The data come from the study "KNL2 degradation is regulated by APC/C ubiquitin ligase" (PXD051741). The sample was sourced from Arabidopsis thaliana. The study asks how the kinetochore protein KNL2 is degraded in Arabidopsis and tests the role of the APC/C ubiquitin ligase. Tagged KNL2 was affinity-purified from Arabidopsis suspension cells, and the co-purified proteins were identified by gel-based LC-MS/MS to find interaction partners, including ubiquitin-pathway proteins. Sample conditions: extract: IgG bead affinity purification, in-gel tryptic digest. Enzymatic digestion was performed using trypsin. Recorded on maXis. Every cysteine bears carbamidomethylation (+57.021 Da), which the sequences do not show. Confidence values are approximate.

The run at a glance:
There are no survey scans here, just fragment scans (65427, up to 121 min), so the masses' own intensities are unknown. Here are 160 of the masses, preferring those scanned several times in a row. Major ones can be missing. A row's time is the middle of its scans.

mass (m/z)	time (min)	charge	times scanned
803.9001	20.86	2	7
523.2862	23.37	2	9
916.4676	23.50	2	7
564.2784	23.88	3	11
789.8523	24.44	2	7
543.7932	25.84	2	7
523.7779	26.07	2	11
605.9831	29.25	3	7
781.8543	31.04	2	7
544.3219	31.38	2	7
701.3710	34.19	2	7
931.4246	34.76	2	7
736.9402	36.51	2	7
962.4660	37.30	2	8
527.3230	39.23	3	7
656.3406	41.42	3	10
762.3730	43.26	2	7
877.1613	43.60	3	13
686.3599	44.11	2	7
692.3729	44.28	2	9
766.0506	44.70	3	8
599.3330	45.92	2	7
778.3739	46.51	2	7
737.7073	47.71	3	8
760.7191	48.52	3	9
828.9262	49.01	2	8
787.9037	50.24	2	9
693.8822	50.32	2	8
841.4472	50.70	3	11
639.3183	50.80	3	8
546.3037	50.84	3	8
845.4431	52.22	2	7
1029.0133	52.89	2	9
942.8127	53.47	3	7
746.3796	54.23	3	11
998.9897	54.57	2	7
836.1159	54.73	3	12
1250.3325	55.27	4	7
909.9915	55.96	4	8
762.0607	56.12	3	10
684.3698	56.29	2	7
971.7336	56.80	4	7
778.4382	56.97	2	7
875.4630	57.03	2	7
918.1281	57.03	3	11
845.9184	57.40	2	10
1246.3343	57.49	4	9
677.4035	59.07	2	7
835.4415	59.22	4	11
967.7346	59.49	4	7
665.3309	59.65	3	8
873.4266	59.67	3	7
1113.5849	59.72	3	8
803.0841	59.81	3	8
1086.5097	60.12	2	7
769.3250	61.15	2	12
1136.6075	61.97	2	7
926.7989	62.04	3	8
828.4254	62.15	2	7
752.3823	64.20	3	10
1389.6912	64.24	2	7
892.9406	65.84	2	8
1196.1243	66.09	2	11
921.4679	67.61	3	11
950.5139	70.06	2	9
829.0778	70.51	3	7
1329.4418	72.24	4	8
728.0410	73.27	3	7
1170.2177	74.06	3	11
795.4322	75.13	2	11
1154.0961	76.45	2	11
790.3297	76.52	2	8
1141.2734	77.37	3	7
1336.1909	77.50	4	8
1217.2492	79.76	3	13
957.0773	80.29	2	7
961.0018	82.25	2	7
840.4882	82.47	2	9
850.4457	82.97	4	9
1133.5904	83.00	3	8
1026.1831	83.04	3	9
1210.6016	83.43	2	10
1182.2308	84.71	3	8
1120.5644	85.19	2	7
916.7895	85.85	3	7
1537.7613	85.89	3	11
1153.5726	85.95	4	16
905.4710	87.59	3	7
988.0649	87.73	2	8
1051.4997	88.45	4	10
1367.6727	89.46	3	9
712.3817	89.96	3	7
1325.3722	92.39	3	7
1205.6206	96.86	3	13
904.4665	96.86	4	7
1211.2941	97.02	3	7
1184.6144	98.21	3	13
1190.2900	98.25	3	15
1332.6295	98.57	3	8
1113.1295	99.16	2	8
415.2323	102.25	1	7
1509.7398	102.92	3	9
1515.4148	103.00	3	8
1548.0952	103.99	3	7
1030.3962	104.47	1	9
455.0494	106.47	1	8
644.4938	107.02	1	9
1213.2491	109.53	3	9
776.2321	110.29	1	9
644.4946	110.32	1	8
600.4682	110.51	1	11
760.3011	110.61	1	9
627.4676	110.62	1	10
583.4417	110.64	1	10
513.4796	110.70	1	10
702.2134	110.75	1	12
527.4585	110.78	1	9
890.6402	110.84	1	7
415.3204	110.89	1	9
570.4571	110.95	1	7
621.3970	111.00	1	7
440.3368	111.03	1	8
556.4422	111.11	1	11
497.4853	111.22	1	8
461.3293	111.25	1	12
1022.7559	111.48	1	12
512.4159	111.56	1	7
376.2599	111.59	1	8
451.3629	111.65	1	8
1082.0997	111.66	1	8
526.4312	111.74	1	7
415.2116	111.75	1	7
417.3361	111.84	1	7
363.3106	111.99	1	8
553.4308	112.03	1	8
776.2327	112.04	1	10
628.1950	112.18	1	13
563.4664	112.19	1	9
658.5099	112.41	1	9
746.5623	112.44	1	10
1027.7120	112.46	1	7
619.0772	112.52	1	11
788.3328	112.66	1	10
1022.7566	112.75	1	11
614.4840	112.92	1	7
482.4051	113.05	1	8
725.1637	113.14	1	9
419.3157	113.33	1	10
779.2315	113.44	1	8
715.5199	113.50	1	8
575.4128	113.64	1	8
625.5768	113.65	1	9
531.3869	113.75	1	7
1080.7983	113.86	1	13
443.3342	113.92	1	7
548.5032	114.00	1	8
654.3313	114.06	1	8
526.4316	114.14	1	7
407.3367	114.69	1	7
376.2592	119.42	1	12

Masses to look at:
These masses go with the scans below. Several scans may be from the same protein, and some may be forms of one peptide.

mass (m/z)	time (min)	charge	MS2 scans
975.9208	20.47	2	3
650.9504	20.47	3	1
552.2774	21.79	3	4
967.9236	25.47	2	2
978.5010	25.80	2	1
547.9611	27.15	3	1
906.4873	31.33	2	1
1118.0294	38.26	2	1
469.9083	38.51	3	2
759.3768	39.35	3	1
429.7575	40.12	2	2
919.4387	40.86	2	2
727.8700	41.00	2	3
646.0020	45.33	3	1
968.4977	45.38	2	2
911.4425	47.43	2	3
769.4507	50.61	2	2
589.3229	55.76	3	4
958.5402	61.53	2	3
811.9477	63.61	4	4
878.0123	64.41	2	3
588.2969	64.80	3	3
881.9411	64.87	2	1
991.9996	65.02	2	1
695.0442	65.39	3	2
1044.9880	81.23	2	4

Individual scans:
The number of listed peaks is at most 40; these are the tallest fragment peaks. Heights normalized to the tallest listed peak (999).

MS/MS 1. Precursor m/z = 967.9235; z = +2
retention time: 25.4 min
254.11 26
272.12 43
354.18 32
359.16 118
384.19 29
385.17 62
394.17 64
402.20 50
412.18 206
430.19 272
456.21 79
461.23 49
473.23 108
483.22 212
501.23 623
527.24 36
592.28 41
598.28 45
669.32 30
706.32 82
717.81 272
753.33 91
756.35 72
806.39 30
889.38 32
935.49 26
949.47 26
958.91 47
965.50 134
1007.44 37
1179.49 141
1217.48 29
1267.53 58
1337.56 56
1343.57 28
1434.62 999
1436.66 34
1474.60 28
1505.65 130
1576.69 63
ID: ASAEAAPASGDSDVNMQDAK, confident
Protein: Heat shock 70 kDa protein 15 (HSP70-15, F4HQD4)
Interpreted peaks:
359.16 → b4
402.20 → a5
412.18 → b5-H2O
430.19 → b5
461.23 → y4
473.23 → a6
483.22 → b6-H2O
501.23 → b6
592.28 → y5
598.28 → b7
669.32 → b8
706.32 → y6
717.81 → y14++
753.33 → y15++
756.35 → b9
958.91 → precursor-H2O++
1007.44 → y9
1179.49 → y11
1337.56 → y13
1343.57 → b15
1434.62 → y14
1474.60 → b16
1505.65 → y15
1576.69 → y16

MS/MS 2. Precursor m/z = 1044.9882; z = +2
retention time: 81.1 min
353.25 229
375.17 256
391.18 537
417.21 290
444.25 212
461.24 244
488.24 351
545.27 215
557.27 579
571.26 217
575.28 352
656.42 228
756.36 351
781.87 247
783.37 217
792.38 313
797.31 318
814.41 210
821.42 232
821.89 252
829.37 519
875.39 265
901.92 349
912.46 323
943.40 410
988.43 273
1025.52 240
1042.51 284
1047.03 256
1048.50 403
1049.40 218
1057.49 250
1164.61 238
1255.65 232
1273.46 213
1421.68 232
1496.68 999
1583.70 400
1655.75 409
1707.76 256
ID: FSSLASPDDLLNFFNDMR, tentative
Protein: Anaphase-promoting complex subunit 5 (APC5, Q8H1U4), if the peptide is right
Interpreted peaks:
417.21 → b4-H2O
575.28 → b6-H2O
783.37 → y13-H2O++
792.38 → y13++
829.37 → y6
943.40 → y7
1496.68 → y12
1583.70 → y13

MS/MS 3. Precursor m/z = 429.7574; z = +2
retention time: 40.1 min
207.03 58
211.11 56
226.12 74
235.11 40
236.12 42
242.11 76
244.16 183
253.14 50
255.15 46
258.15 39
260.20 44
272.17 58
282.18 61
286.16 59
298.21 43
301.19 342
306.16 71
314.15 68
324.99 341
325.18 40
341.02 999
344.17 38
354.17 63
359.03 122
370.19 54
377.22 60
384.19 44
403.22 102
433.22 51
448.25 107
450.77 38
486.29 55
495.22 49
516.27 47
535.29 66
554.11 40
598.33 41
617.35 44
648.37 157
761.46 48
ID: PLLSFGPK, confident
Protein: Anaphase-promoting complex subunit 5 (APC5, Q8H1U4)
Interpreted peaks:
244.16 → y2
301.19 → y3
448.25 → y4
535.29 → y5
648.37 → y6
761.46 → y7

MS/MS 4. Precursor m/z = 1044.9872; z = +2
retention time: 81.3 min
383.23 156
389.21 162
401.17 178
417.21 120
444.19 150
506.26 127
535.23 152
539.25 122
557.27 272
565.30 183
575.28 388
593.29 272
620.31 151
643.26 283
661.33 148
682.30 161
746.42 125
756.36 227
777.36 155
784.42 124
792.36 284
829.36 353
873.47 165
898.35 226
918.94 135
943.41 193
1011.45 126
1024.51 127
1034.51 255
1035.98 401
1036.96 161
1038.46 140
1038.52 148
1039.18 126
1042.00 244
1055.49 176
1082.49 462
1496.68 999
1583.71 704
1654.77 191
ID: FSSLASPDDLLNFFNDMR, fairly confident
Protein: Anaphase-promoting complex subunit 5 (APC5, Q8H1U4)
Interpreted peaks:
417.21 → b4-H2O
506.26 → b5
535.23 → y4
565.30 → a6
575.28 → b6-H2O
593.29 → b6
682.30 → y5
792.36 → y13++
829.36 → y6
918.94 → y16-H2O++
943.41 → y7
1035.98 → precursor-H2O++
1496.68 → y12
1583.71 → y13
1654.77 → y14

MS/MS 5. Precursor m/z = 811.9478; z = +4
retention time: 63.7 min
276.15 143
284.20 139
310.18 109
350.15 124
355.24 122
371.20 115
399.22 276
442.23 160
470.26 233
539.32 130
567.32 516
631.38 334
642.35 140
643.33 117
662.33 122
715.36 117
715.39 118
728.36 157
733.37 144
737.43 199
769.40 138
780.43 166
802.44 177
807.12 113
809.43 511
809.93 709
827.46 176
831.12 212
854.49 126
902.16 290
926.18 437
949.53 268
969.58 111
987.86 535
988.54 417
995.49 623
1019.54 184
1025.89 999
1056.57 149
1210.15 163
ID: AVLDAATIAGLHPLHLIHETTATALAYGIYK, fairly confident
Protein: Heat shock 70 kDa protein 15 (HSP70-15, F4HQD4)
Interpreted peaks:
284.20 → b3
310.18 → y2
355.24 → internal-IAGL
399.22 → b4
470.26 → b5
567.32 → b12++
642.35 → b7
737.43 → b8-H2O
807.12 → y22+++
827.46 → y7
902.16 → y25+++
949.53 → y27+++
987.86 → y28+++
1056.57 → y19++
1210.15 → y22++

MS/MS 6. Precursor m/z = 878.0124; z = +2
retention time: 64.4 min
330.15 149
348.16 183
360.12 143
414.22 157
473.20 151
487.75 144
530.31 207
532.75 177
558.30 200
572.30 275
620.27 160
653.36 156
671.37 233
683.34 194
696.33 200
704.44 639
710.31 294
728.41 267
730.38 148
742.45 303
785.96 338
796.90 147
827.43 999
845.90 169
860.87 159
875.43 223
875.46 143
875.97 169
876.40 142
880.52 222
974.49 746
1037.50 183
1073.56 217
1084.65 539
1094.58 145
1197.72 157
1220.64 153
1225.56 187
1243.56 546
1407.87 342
ID: SPYPLIQTIVLQNIR, fairly confident
Protein: Vacuolar sorting protein 39 (VPS39, Q8L5Y0)
Interpreted peaks:
330.15 → b3-H2O
348.16 → b3
530.31 → y4
558.30 → b5
653.36 → b6-H2O
671.37 → b6
704.44 → y12++
742.45 → y6
785.96 → y13++
1084.65 → y9
1197.72 → y10
1407.87 → y12
Likely also present: YAAEFQPSAVASSVFVFPSAPQAEK, charge 3, m/z 876.77; its peaks: y5 572.30, b6 710.31, y8 827.43, y9 974.49, y10 1073.56, y11 1220.64

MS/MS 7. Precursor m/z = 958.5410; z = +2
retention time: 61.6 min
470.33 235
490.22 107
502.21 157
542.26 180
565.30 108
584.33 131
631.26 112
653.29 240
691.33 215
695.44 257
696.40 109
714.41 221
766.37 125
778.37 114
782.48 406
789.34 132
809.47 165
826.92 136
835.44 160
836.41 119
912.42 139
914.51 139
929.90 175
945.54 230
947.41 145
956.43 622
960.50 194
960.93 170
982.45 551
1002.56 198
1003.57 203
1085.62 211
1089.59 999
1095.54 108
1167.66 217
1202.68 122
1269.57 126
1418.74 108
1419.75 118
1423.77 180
ID: LLSALESISGYSPQPLLK, fairly confident
Protein: Vacuolar sorting protein 39 (VPS39, Q8L5Y0)
Interpreted peaks:
470.33 → y4
695.44 → y6
696.40 → b7-H2O
714.41 → b7
782.48 → y7
809.47 → b8-H2O
914.51 → b9
945.54 → y8
1002.56 → y9
1003.57 → y9 isotope
1089.59 → y10
1202.68 → y11
1418.74 → y13
1419.75 → y13 isotope

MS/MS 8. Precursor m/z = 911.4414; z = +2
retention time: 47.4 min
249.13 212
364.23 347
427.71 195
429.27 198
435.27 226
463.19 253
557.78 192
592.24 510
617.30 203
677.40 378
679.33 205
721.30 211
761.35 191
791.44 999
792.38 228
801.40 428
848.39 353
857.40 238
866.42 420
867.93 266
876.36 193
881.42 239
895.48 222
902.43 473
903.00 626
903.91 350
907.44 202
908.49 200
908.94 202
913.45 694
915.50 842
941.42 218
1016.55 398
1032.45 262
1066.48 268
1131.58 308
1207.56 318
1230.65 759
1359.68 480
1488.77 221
ID: HIIALENPQDVEQNMA, confident
Protein: Anaphase-promoting complex subunit 5 (APC5, Q8H1U4)
Interpreted peaks:
364.23 → b3
435.27 → b4
463.19 → y4
557.78 → b10-NH3++
592.24 → y5
677.40 → b6
791.44 → b7
792.38 → b14-H2O++
801.40 → b14++
902.43 → precursor-H2O++
1016.55 → b9
1131.58 → b10
1230.65 → b11
1359.68 → b12

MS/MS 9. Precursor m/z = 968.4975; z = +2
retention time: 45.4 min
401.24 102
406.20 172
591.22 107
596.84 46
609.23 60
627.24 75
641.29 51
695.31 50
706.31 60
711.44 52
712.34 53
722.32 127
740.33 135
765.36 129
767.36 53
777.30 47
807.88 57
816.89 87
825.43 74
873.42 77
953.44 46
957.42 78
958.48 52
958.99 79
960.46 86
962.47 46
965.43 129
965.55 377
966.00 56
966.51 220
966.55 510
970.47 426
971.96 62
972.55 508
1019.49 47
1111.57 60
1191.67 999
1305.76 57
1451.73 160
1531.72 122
ID: DLQKPWGPPVISPDSGSR, tentative
Protein: Anaphase-promoting complex subunit 5 (APC5, Q8H1U4), if the peptide is right
Interpreted peaks:
406.20 → y4
825.43 → b7
1111.57 → y11
1451.73 → y14

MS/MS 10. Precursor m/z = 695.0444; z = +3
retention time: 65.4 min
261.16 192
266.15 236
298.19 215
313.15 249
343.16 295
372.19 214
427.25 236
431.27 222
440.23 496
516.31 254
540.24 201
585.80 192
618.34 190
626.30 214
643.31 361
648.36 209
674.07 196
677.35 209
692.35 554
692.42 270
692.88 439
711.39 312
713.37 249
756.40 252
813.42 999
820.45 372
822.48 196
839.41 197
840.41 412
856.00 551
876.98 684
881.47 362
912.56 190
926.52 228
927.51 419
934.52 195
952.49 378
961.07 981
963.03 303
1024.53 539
ID: ASATLTLAELWLGLGSNHTK, fairly confident
Protein: Anaphase-promoting complex subunit 5 (APC5, Q8H1U4)
Interpreted peaks:
313.15 → b4-H2O
372.19 → internal-LGSN
427.25 → internal-LAEL
643.31 → y6
756.40 → y7
813.42 → y8
820.45 → y15++
876.98 → y16++
926.52 → y9
927.51 → y17++
963.03 → y18++

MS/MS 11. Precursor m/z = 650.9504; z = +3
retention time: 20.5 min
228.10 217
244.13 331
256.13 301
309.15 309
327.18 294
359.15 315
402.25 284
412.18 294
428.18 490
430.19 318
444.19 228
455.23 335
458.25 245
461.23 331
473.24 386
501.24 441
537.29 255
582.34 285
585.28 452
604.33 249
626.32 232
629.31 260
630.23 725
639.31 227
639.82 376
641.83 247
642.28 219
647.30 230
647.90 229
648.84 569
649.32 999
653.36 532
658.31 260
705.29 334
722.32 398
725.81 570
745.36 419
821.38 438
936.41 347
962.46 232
Against scan 1, this peptide measures about 16.00 Da heavier. The peaks in common include that scan's b4, b5, b6 and y4. Moved by the same mass, divided by the ion's charge: that scan's y6 to 722.32, y14++ to 725.81.
ID: ASAEAAPASGDSDVNM[Oxidation]QDAK, fairly confident
Protein: Heat shock 70 kDa protein 15 (HSP70-15, F4HQD4)
Interpreted peaks:
359.15 → b4
412.18 → b5-H2O
428.18 → internal-PASGD
430.19 → b5
461.23 → y4
501.24 → b6
705.29 → y6-NH3
722.32 → y6
725.81 → y14++
821.38 → y7
936.41 → y8

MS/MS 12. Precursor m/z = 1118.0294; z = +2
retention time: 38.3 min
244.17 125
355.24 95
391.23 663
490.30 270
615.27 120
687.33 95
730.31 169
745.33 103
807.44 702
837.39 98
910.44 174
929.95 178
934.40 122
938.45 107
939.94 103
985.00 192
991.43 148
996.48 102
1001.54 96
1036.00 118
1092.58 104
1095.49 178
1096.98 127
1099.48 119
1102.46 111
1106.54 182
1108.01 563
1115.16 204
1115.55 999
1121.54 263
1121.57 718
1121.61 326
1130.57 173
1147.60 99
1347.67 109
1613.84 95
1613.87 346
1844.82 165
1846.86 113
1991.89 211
ID: GAATDAQN[Deamidated]GGTENQQSTIVFPK, leaning
Protein: Heat shock 70 kDa protein 15 (HSP70-15, F4HQD4), if the peptide is right
Interpreted peaks:
244.17 → y2
391.23 → y3
490.30 → y4
615.27 → b7
730.31 → b8
910.44 → y17++
1844.82 → b19
1991.89 → b20

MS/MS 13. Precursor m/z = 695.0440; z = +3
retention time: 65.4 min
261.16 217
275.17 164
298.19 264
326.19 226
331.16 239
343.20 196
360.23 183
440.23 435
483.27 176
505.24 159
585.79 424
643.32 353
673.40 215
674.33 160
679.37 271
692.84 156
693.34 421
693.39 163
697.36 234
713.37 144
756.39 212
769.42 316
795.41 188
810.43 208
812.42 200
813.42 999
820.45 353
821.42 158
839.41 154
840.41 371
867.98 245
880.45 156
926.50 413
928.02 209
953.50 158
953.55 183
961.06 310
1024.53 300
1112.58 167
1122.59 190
Same precursor as scan 10 and at about the same time. Shared peaks include that scan's y6, y7, y8, y9 and y15++.
ID: ASATLTLAELWLGLGSNHTK, fairly confident
Protein: Anaphase-promoting complex subunit 5 (APC5, Q8H1U4)
Interpreted peaks:
331.16 → b4
643.32 → y6
713.37 → y13++
756.39 → y7
795.41 → y8-H2O
813.42 → y8
820.45 → y15++
867.98 → y16-H2O++
926.50 → y9
953.55 → b10-H2O
1112.58 → y10

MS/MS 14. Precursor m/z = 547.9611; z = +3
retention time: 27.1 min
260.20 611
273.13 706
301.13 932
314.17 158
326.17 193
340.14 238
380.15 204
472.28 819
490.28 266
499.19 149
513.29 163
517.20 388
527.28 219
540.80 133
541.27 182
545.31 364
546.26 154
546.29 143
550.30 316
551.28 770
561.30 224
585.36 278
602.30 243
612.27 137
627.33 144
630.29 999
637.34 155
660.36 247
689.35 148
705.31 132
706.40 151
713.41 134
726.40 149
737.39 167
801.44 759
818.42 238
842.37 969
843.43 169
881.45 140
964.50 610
ID: HPGVVHVVQALDENK, fairly confident
Protein: SCY1-like protein 2 A (SCYL2A, F4I313) (or a close relative)
Interpreted peaks:
314.17 → b6++
490.28 → b5
627.33 → b6
689.35 → y6
726.40 → b7

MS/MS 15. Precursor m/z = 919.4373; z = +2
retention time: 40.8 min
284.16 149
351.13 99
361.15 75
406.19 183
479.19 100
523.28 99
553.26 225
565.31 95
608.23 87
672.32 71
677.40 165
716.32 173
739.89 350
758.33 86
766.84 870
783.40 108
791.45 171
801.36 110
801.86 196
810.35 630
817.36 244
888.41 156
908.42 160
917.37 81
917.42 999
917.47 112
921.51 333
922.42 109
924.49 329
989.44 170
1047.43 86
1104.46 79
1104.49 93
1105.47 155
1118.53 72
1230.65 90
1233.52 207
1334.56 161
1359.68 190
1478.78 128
Compared with scan 8, this peptide measures about 15.99 Da heavier. Shared peaks include scan 8's b6, b7, b11 and b12. Shifted by that mass: that scan's y4 to 479.19, y5 to 608.23.
ID: HIIALENPQDVEQNM[Oxidation]A, fairly confident
Protein: Anaphase-promoting complex subunit 5 (APC5, Q8H1U4)
Interpreted peaks:
351.13 → y3
479.19 → y4
608.23 → y5
677.40 → b6
758.33 → y7-CH4SO
791.45 → b7
1047.43 → y9
1230.65 → b11
1359.68 → b12

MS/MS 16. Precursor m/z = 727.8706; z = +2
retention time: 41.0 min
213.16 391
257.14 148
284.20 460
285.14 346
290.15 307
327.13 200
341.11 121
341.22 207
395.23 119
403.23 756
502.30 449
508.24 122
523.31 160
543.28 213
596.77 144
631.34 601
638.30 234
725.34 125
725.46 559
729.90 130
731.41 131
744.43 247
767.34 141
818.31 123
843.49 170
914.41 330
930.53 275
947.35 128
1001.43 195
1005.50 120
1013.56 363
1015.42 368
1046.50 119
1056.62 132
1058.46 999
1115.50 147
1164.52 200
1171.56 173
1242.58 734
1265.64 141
ID: IVALGSFESSDTTK, confident
Protein: Vacuolar sorting protein 39 (VPS39, Q8L5Y0)
Interpreted peaks:
213.16 → b2
284.20 → b3
341.22 → internal-VALG
638.30 → y6
767.34 → y7
914.41 → y8
1001.43 → y9
1058.46 → y10
1171.56 → y11
1242.58 → y12

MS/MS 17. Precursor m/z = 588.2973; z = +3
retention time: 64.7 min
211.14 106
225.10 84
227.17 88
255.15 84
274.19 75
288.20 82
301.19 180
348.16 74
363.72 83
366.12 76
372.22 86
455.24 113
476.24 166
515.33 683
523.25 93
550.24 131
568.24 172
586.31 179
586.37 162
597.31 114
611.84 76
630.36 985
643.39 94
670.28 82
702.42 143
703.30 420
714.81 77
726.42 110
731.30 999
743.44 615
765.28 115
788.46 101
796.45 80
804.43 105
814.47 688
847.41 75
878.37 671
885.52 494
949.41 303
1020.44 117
ID: LHSDDYFAALDNLLR, confident
Protein: Anaphase-promoting complex subunit 5 (APC5, Q8H1U4)
Interpreted peaks:
225.10 → internal-HS
288.20 → y2
363.72 → y6-NH3++
372.22 → y6++
515.33 → y4
568.24 → b5
630.36 → y5
703.30 → a6
731.30 → b6
743.44 → y6
814.47 → y7
878.37 → b7
885.52 → y8
949.41 → b8
1020.44 → b9

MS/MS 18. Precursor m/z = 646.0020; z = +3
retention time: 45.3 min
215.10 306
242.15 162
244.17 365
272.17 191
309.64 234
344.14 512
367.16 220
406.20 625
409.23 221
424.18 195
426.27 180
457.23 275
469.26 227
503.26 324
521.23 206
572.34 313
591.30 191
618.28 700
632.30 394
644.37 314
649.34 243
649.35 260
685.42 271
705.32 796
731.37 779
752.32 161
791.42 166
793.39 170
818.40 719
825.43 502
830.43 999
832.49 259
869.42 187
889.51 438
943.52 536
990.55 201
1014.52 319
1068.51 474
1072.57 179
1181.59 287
ID: DLQKPWGPPVISPDSGSR, fairly confident
Protein: Anaphase-promoting complex subunit 5 (APC5, Q8H1U4)
Interpreted peaks:
309.64 → y6++
406.20 → y4
469.26 → internal-KPWG
521.23 → y5
618.28 → y6
705.32 → y7
818.40 → y8
825.43 → b7
1014.52 → y10

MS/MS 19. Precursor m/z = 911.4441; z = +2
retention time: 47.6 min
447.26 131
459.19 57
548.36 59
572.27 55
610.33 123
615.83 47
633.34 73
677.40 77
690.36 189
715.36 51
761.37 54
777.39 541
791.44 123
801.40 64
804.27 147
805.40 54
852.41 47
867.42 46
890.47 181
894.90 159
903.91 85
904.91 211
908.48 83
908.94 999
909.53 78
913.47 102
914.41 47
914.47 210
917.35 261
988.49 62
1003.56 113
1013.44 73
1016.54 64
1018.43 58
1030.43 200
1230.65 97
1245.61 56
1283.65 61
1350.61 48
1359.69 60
Same precursor as scan 8 and at about the same time. The peaks in common include that scan's b6, b7, b9, b11, b12 and b14++.
ID: HIIALENPQDVEQNMA, fairly confident
Protein: Anaphase-promoting complex subunit 5 (APC5, Q8H1U4)
Interpreted peaks:
548.36 → b5
615.83 → b11++
677.40 → b6
791.44 → b7
801.40 → b14++
1013.44 → y9-H2O
1016.54 → b9
1230.65 → b11
1359.69 → b12

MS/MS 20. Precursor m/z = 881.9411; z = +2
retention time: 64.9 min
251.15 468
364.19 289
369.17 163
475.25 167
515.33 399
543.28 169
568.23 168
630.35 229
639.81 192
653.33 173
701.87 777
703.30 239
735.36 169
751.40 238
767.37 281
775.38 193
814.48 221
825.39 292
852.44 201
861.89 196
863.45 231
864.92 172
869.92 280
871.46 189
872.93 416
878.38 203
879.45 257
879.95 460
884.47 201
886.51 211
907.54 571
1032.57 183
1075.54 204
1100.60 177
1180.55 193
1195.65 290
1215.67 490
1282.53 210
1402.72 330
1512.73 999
Same neutral mass as scan 17, at another charge and at about the same time. The peaks in common include scan 17's b5, b7, y4, y5 and y7.
ID: LHSDDYFAALDNLLR, confident
Protein: Anaphase-promoting complex subunit 5 (APC5, Q8H1U4)
Interpreted peaks:
251.15 → b2
515.33 → y4
568.23 → b5
630.35 → y5
814.48 → y7
825.39 → y14++
872.93 → precursor-H2O++
878.38 → b7
1032.57 → y9
1195.65 → y10
1512.73 → y13

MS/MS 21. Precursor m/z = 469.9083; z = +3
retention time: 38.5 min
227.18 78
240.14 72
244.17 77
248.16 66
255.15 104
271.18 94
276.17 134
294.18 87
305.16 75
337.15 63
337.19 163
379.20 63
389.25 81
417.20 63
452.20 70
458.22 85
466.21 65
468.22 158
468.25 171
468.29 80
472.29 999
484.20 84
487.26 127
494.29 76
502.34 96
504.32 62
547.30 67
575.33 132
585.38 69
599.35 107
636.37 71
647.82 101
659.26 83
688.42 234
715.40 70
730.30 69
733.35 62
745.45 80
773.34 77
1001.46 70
ID: LDEREEAASLFK, leaning
Protein: Anaphase-promoting complex subunit 5 (APC5, Q8H1U4), if the peptide is right
Interpreted peaks:
276.17 → y2-H2O
294.18 → y2
389.25 → y3-H2O
494.29 → y4
636.37 → y6
647.82 → y11++
1001.46 → b9

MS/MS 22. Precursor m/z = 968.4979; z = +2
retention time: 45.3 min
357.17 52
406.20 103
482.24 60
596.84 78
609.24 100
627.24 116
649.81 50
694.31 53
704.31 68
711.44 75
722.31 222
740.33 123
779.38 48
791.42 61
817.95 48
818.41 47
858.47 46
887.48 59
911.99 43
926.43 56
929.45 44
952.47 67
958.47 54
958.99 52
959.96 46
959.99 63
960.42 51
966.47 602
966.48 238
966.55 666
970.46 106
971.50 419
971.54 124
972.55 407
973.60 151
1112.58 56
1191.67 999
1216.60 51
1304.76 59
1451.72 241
ID: DLQKPWGPPVISPDSGSR, tentative
Protein: Anaphase-promoting complex subunit 5 (APC5, Q8H1U4), if the peptide is right
Interpreted peaks:
357.17 → b3
406.20 → y4
818.41 → y8
959.99 → precursor-NH3++
1451.72 → y14

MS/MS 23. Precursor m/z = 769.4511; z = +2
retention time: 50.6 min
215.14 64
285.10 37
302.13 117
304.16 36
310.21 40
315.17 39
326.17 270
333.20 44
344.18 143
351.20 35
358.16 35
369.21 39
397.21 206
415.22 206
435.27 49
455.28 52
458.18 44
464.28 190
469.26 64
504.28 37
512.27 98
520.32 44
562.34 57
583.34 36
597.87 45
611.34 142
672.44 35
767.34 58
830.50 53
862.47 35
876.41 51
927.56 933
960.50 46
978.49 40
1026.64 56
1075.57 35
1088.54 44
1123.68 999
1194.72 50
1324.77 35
ID: LTEAPVPGTTLGILR, fairly confident
Protein: hypothetical protein (AT9943_LOCUS13853, A0A7G2EXE4)
Interpreted peaks:
215.14 → b2
302.13 → internal-TEA
326.17 → b3-H2O
344.18 → b3
397.21 → b4-H2O
415.22 → b4
455.28 → y9-H2O++
464.28 → y9++
512.27 → b5
562.34 → y11++
583.34 → a6
597.87 → y12++
611.34 → b6
672.44 → y6
830.50 → y8
927.56 → y9
1026.64 → y10
1123.68 → y11
1194.72 → y12

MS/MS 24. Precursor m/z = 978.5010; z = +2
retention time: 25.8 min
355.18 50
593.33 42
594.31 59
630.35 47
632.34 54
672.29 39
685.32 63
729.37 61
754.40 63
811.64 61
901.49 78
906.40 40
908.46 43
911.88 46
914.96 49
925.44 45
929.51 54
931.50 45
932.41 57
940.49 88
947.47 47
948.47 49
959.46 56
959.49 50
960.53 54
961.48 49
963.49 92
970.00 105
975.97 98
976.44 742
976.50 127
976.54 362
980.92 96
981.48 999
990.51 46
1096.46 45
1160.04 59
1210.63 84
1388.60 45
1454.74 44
ID: EFTAPVTPPKEEKPEEK, fairly confident
Protein: a variant or close relative of Patellin-1 (PATL1, Q56WK6)
Interpreted peaks:
630.35 → y5
754.40 → y13++
940.49 → b9
970.00 → precursor-NH3++
1210.63 → y10
1454.74 → b13

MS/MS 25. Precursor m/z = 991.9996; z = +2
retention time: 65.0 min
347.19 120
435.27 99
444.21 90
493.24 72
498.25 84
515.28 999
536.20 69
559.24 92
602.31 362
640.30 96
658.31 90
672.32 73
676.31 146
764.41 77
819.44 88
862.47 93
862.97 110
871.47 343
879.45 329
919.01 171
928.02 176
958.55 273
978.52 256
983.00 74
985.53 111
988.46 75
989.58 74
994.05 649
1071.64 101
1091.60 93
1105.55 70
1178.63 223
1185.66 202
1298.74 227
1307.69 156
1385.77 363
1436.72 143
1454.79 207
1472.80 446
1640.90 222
ID: ASSSTLEESLVDESLFLR, fairly confident
Protein: a variant or close relative of Anaphase-promoting complex subunit 5 (APC5, Q8H1U4)
Interpreted peaks:
435.27 → y3
658.31 → b7-H2O
676.31 → b7
879.45 → y7
978.52 → y8
983.00 → precursor-H2O++
1091.60 → y9
1178.63 → y10
1307.69 → y11
1436.72 → y12

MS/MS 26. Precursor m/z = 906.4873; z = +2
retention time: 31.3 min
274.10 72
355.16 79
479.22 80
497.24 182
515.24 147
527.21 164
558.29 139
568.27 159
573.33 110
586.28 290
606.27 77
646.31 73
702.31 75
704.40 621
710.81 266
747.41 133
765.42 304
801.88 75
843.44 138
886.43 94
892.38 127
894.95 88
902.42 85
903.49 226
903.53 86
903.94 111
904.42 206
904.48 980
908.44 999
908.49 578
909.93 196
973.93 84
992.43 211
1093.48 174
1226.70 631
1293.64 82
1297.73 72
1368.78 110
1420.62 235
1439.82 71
ID: SADVAAAPVVTEKPITDK, fairly confident
Protein: a variant or close relative of Patellin-1 (PATL1, Q56WK6)
Interpreted peaks:
274.10 → b3
355.16 → b4-H2O
497.24 → b6-H2O
515.24 → b6
558.29 → a7
568.27 → b7-H2O
573.33 → y5
586.28 → b7
1226.70 → y11
1297.73 → y12
1368.78 → y13
1439.82 → y14

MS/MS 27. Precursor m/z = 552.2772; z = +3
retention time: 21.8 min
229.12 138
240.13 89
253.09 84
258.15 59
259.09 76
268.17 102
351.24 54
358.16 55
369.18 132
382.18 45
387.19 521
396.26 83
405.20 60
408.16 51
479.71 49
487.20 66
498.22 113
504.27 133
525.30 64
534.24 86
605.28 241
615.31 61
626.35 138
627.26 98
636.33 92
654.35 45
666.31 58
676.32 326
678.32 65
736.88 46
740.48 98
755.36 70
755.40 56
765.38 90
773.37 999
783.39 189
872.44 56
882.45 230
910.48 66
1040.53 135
ID: VEEEKPAVPAAEEEK, confident
Protein: Patellin-1 (PATL1, Q56WK6)
Interpreted peaks:
229.12 → b2
240.13 → internal-PAA
258.15 → y2-H2O
259.09 → internal-EE
268.17 → internal-PAV
358.16 → b3
369.18 → internal-PAAE
387.19 → y7++
396.26 → internal-KPAV
405.20 → y3
487.20 → b4
498.22 → internal-PAAEE
534.24 → y4
605.28 → y5
615.31 → b5
676.32 → y6
755.36 → y7-H2O
755.40 → a7
765.38 → b7-H2O
773.37 → y7
783.39 → b7
872.44 → y8
882.45 → b8
1040.53 → y10

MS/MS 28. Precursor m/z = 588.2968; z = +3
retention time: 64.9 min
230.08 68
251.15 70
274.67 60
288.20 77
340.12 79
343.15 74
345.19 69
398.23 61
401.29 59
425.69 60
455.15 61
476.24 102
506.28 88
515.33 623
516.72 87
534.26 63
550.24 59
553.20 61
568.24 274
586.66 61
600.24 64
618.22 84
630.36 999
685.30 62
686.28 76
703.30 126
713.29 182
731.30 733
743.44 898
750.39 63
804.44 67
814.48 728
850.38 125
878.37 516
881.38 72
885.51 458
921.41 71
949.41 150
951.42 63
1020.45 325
The same neutral mass as scan 20, at another charge and at about the same time. The peaks in common include scan 20's b2, b5, b7, y4, y5 and y7.
ID: LHSDDYFAALDNLLR, confident
Protein: Anaphase-promoting complex subunit 5 (APC5, Q8H1U4)
Interpreted peaks:
230.08 → internal-DN
251.15 → b2
288.20 → y2
340.12 → internal-HSD
401.29 → y3
455.15 → internal-HSDD
515.33 → y4
568.24 → b5
630.36 → y5
703.30 → a6
713.29 → b6-H2O
731.30 → b6
743.44 → y6
814.48 → y7
850.38 → a7
878.37 → b7
885.51 → y8
921.41 → a8
949.41 → b8
1020.45 → b9

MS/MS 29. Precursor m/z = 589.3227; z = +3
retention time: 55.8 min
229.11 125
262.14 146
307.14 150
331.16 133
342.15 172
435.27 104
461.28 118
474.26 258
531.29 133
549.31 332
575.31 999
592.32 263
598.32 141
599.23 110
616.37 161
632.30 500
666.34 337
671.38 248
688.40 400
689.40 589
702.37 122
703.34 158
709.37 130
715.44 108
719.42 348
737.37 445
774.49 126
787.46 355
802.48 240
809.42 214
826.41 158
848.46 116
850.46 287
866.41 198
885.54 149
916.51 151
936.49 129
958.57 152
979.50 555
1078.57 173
ID: FGHPNLALEVLTEAVR, confident
Protein: Anaphase-promoting complex subunit 5 (APC5, Q8H1U4)
Interpreted peaks:
342.15 → b3
474.26 → y4
575.31 → y5
666.34 → b6
671.38 → y6-NH3
688.40 → y6
702.37 → b13-H2O++
709.37 → a7
737.37 → b7
787.46 → y7
850.46 → b8
916.51 → y8
979.50 → b9
1078.57 → b10

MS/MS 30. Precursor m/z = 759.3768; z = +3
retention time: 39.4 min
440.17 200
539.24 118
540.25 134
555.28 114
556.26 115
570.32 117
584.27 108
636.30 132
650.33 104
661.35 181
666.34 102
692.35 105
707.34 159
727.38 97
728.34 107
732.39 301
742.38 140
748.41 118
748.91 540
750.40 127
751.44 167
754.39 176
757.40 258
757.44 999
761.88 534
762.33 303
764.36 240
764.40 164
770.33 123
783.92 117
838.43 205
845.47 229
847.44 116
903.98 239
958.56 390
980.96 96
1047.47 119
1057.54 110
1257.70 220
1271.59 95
ID: no confident match

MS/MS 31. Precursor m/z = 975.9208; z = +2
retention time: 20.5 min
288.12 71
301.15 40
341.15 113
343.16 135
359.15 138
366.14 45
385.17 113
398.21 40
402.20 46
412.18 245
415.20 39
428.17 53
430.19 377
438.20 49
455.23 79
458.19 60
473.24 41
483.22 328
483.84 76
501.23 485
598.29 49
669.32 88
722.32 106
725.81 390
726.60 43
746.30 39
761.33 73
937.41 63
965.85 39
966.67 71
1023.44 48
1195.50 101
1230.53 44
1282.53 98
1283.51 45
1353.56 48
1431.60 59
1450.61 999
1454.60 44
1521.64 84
The same neutral mass as scan 11, in a different charge state and at about the same time. Shared peaks include scan 11's b4, b5, b6, y6 and y14++.
ID: ASAEAAPASGDSDVNM[Oxidation]QDAK, fairly confident
Protein: Heat shock 70 kDa protein 15 (HSP70-15, F4HQD4)
Interpreted peaks:
288.12 → internal-SAE
341.15 → b4-H2O
343.16 → internal-AEAA
359.15 → b4
402.20 → a5
412.18 → b5-H2O
430.19 → b5
473.24 → a6
483.22 → b6-H2O
501.23 → b6
598.29 → b7
669.32 → b8
722.32 → y6
725.81 → y14++
761.33 → y15++
1023.44 → y9
1195.50 → y11
1282.53 → y12
1353.56 → y13
1450.61 → y14
1521.64 → y15

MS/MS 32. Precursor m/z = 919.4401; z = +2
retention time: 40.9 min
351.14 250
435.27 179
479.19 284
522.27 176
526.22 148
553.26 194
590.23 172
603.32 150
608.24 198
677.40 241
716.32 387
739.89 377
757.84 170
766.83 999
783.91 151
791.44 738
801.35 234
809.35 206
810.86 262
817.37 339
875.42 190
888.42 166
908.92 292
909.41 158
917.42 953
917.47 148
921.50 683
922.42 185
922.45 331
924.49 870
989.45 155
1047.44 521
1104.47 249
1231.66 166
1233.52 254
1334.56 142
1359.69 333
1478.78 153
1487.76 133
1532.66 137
The same precursor as scan 15 and at about the same time. The peaks in common include scan 15's b6, b7, b12, y3, y4, y5 and y9.
ID: HIIALENPQDVEQNM[Oxidation]A, fairly confident
Protein: Anaphase-promoting complex subunit 5 (APC5, Q8H1U4)
Interpreted peaks:
351.14 → y3
435.27 → b4
479.19 → y4
590.23 → y5-H2O
608.24 → y5
677.40 → b6
791.44 → b7
1047.44 → y9
1359.69 → b12
1487.76 → b13

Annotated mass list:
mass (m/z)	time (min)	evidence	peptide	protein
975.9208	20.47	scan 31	ASAEAAPASGDSDVNM[Oxidation]QDAK	HSP70-15
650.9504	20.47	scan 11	ASAEAAPASGDSDVNM[Oxidation]QDAK	HSP70-15
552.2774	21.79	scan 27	VEEEKPAVPAAEEEK	PATL1
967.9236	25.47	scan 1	ASAEAAPASGDSDVNMQDAK	HSP70-15
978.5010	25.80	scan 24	EFTAPVTPPKEEKPEEK	a variant or close relative of PATL1
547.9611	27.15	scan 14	HPGVVHVVQALDENK	SCYL2A (or a close relative)
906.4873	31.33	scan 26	SADVAAAPVVTEKPITDK	a variant or close relative of PATL1
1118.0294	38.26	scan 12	GAATDAQN[Deamidated]GGTENQQSTIVFPK (uncertain)	HSP70-15, if the peptide is right
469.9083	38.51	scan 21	LDEREEAASLFK (uncertain)	APC5, if the peptide is right
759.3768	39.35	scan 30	no label	-
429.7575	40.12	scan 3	PLLSFGPK	APC5
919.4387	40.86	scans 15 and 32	HIIALENPQDVEQNM[Oxidation]A	APC5
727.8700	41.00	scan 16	IVALGSFESSDTTK	VPS39
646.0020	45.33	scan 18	DLQKPWGPPVISPDSGSR	APC5
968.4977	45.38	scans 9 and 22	DLQKPWGPPVISPDSGSR (uncertain)	APC5, if the peptide is right
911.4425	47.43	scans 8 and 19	HIIALENPQDVEQNMA	APC5
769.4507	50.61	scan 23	LTEAPVPGTTLGILR	hypothetical protein (A0A7G2EXE4)
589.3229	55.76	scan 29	FGHPNLALEVLTEAVR	APC5
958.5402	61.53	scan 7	LLSALESISGYSPQPLLK	VPS39
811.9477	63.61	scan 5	AVLDAATIAGLHPLHLIHETTATALAYGIYK	HSP70-15
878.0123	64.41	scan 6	SPYPLIQTIVLQNIR	VPS39
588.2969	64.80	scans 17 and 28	LHSDDYFAALDNLLR	APC5
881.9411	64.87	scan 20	LHSDDYFAALDNLLR	APC5
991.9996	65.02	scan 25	ASSSTLEESLVDESLFLR	a variant or close relative of APC5
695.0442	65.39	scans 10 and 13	ASATLTLAELWLGLGSNHTK	APC5
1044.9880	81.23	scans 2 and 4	FSSLASPDDLLNFFNDMR	APC5

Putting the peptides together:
- Scans 1, 5, 11 and 31: 2 peptides of Heat shock 70 kDa protein 15 (HSP70-15, F4HQD4). These scans cover residues 155-185 and 525-544 of its 831 residues. Scan 12 may belong here too.
- Scans 3, 4, 8, 10, 13, 15, 17, 18, 19, 20, 25, 28, 29 and 32: 8 peptides of Anaphase-promoting complex subunit 5 (APC5, Q8H1U4) or of its close relatives. Scans 2, 9, 21 and 22 may belong here too.
- Scans 6, 7 and 16: 3 peptides of Vacuolar sorting protein 39 (VPS39, Q8L5Y0). These scans cover residues 259-273, 701-718 and 801-814 of its 1000 residues.
- Scans 24, 26 and 27: 3 peptides of Patellin-1 (PATL1, Q56WK6) or of its close relatives.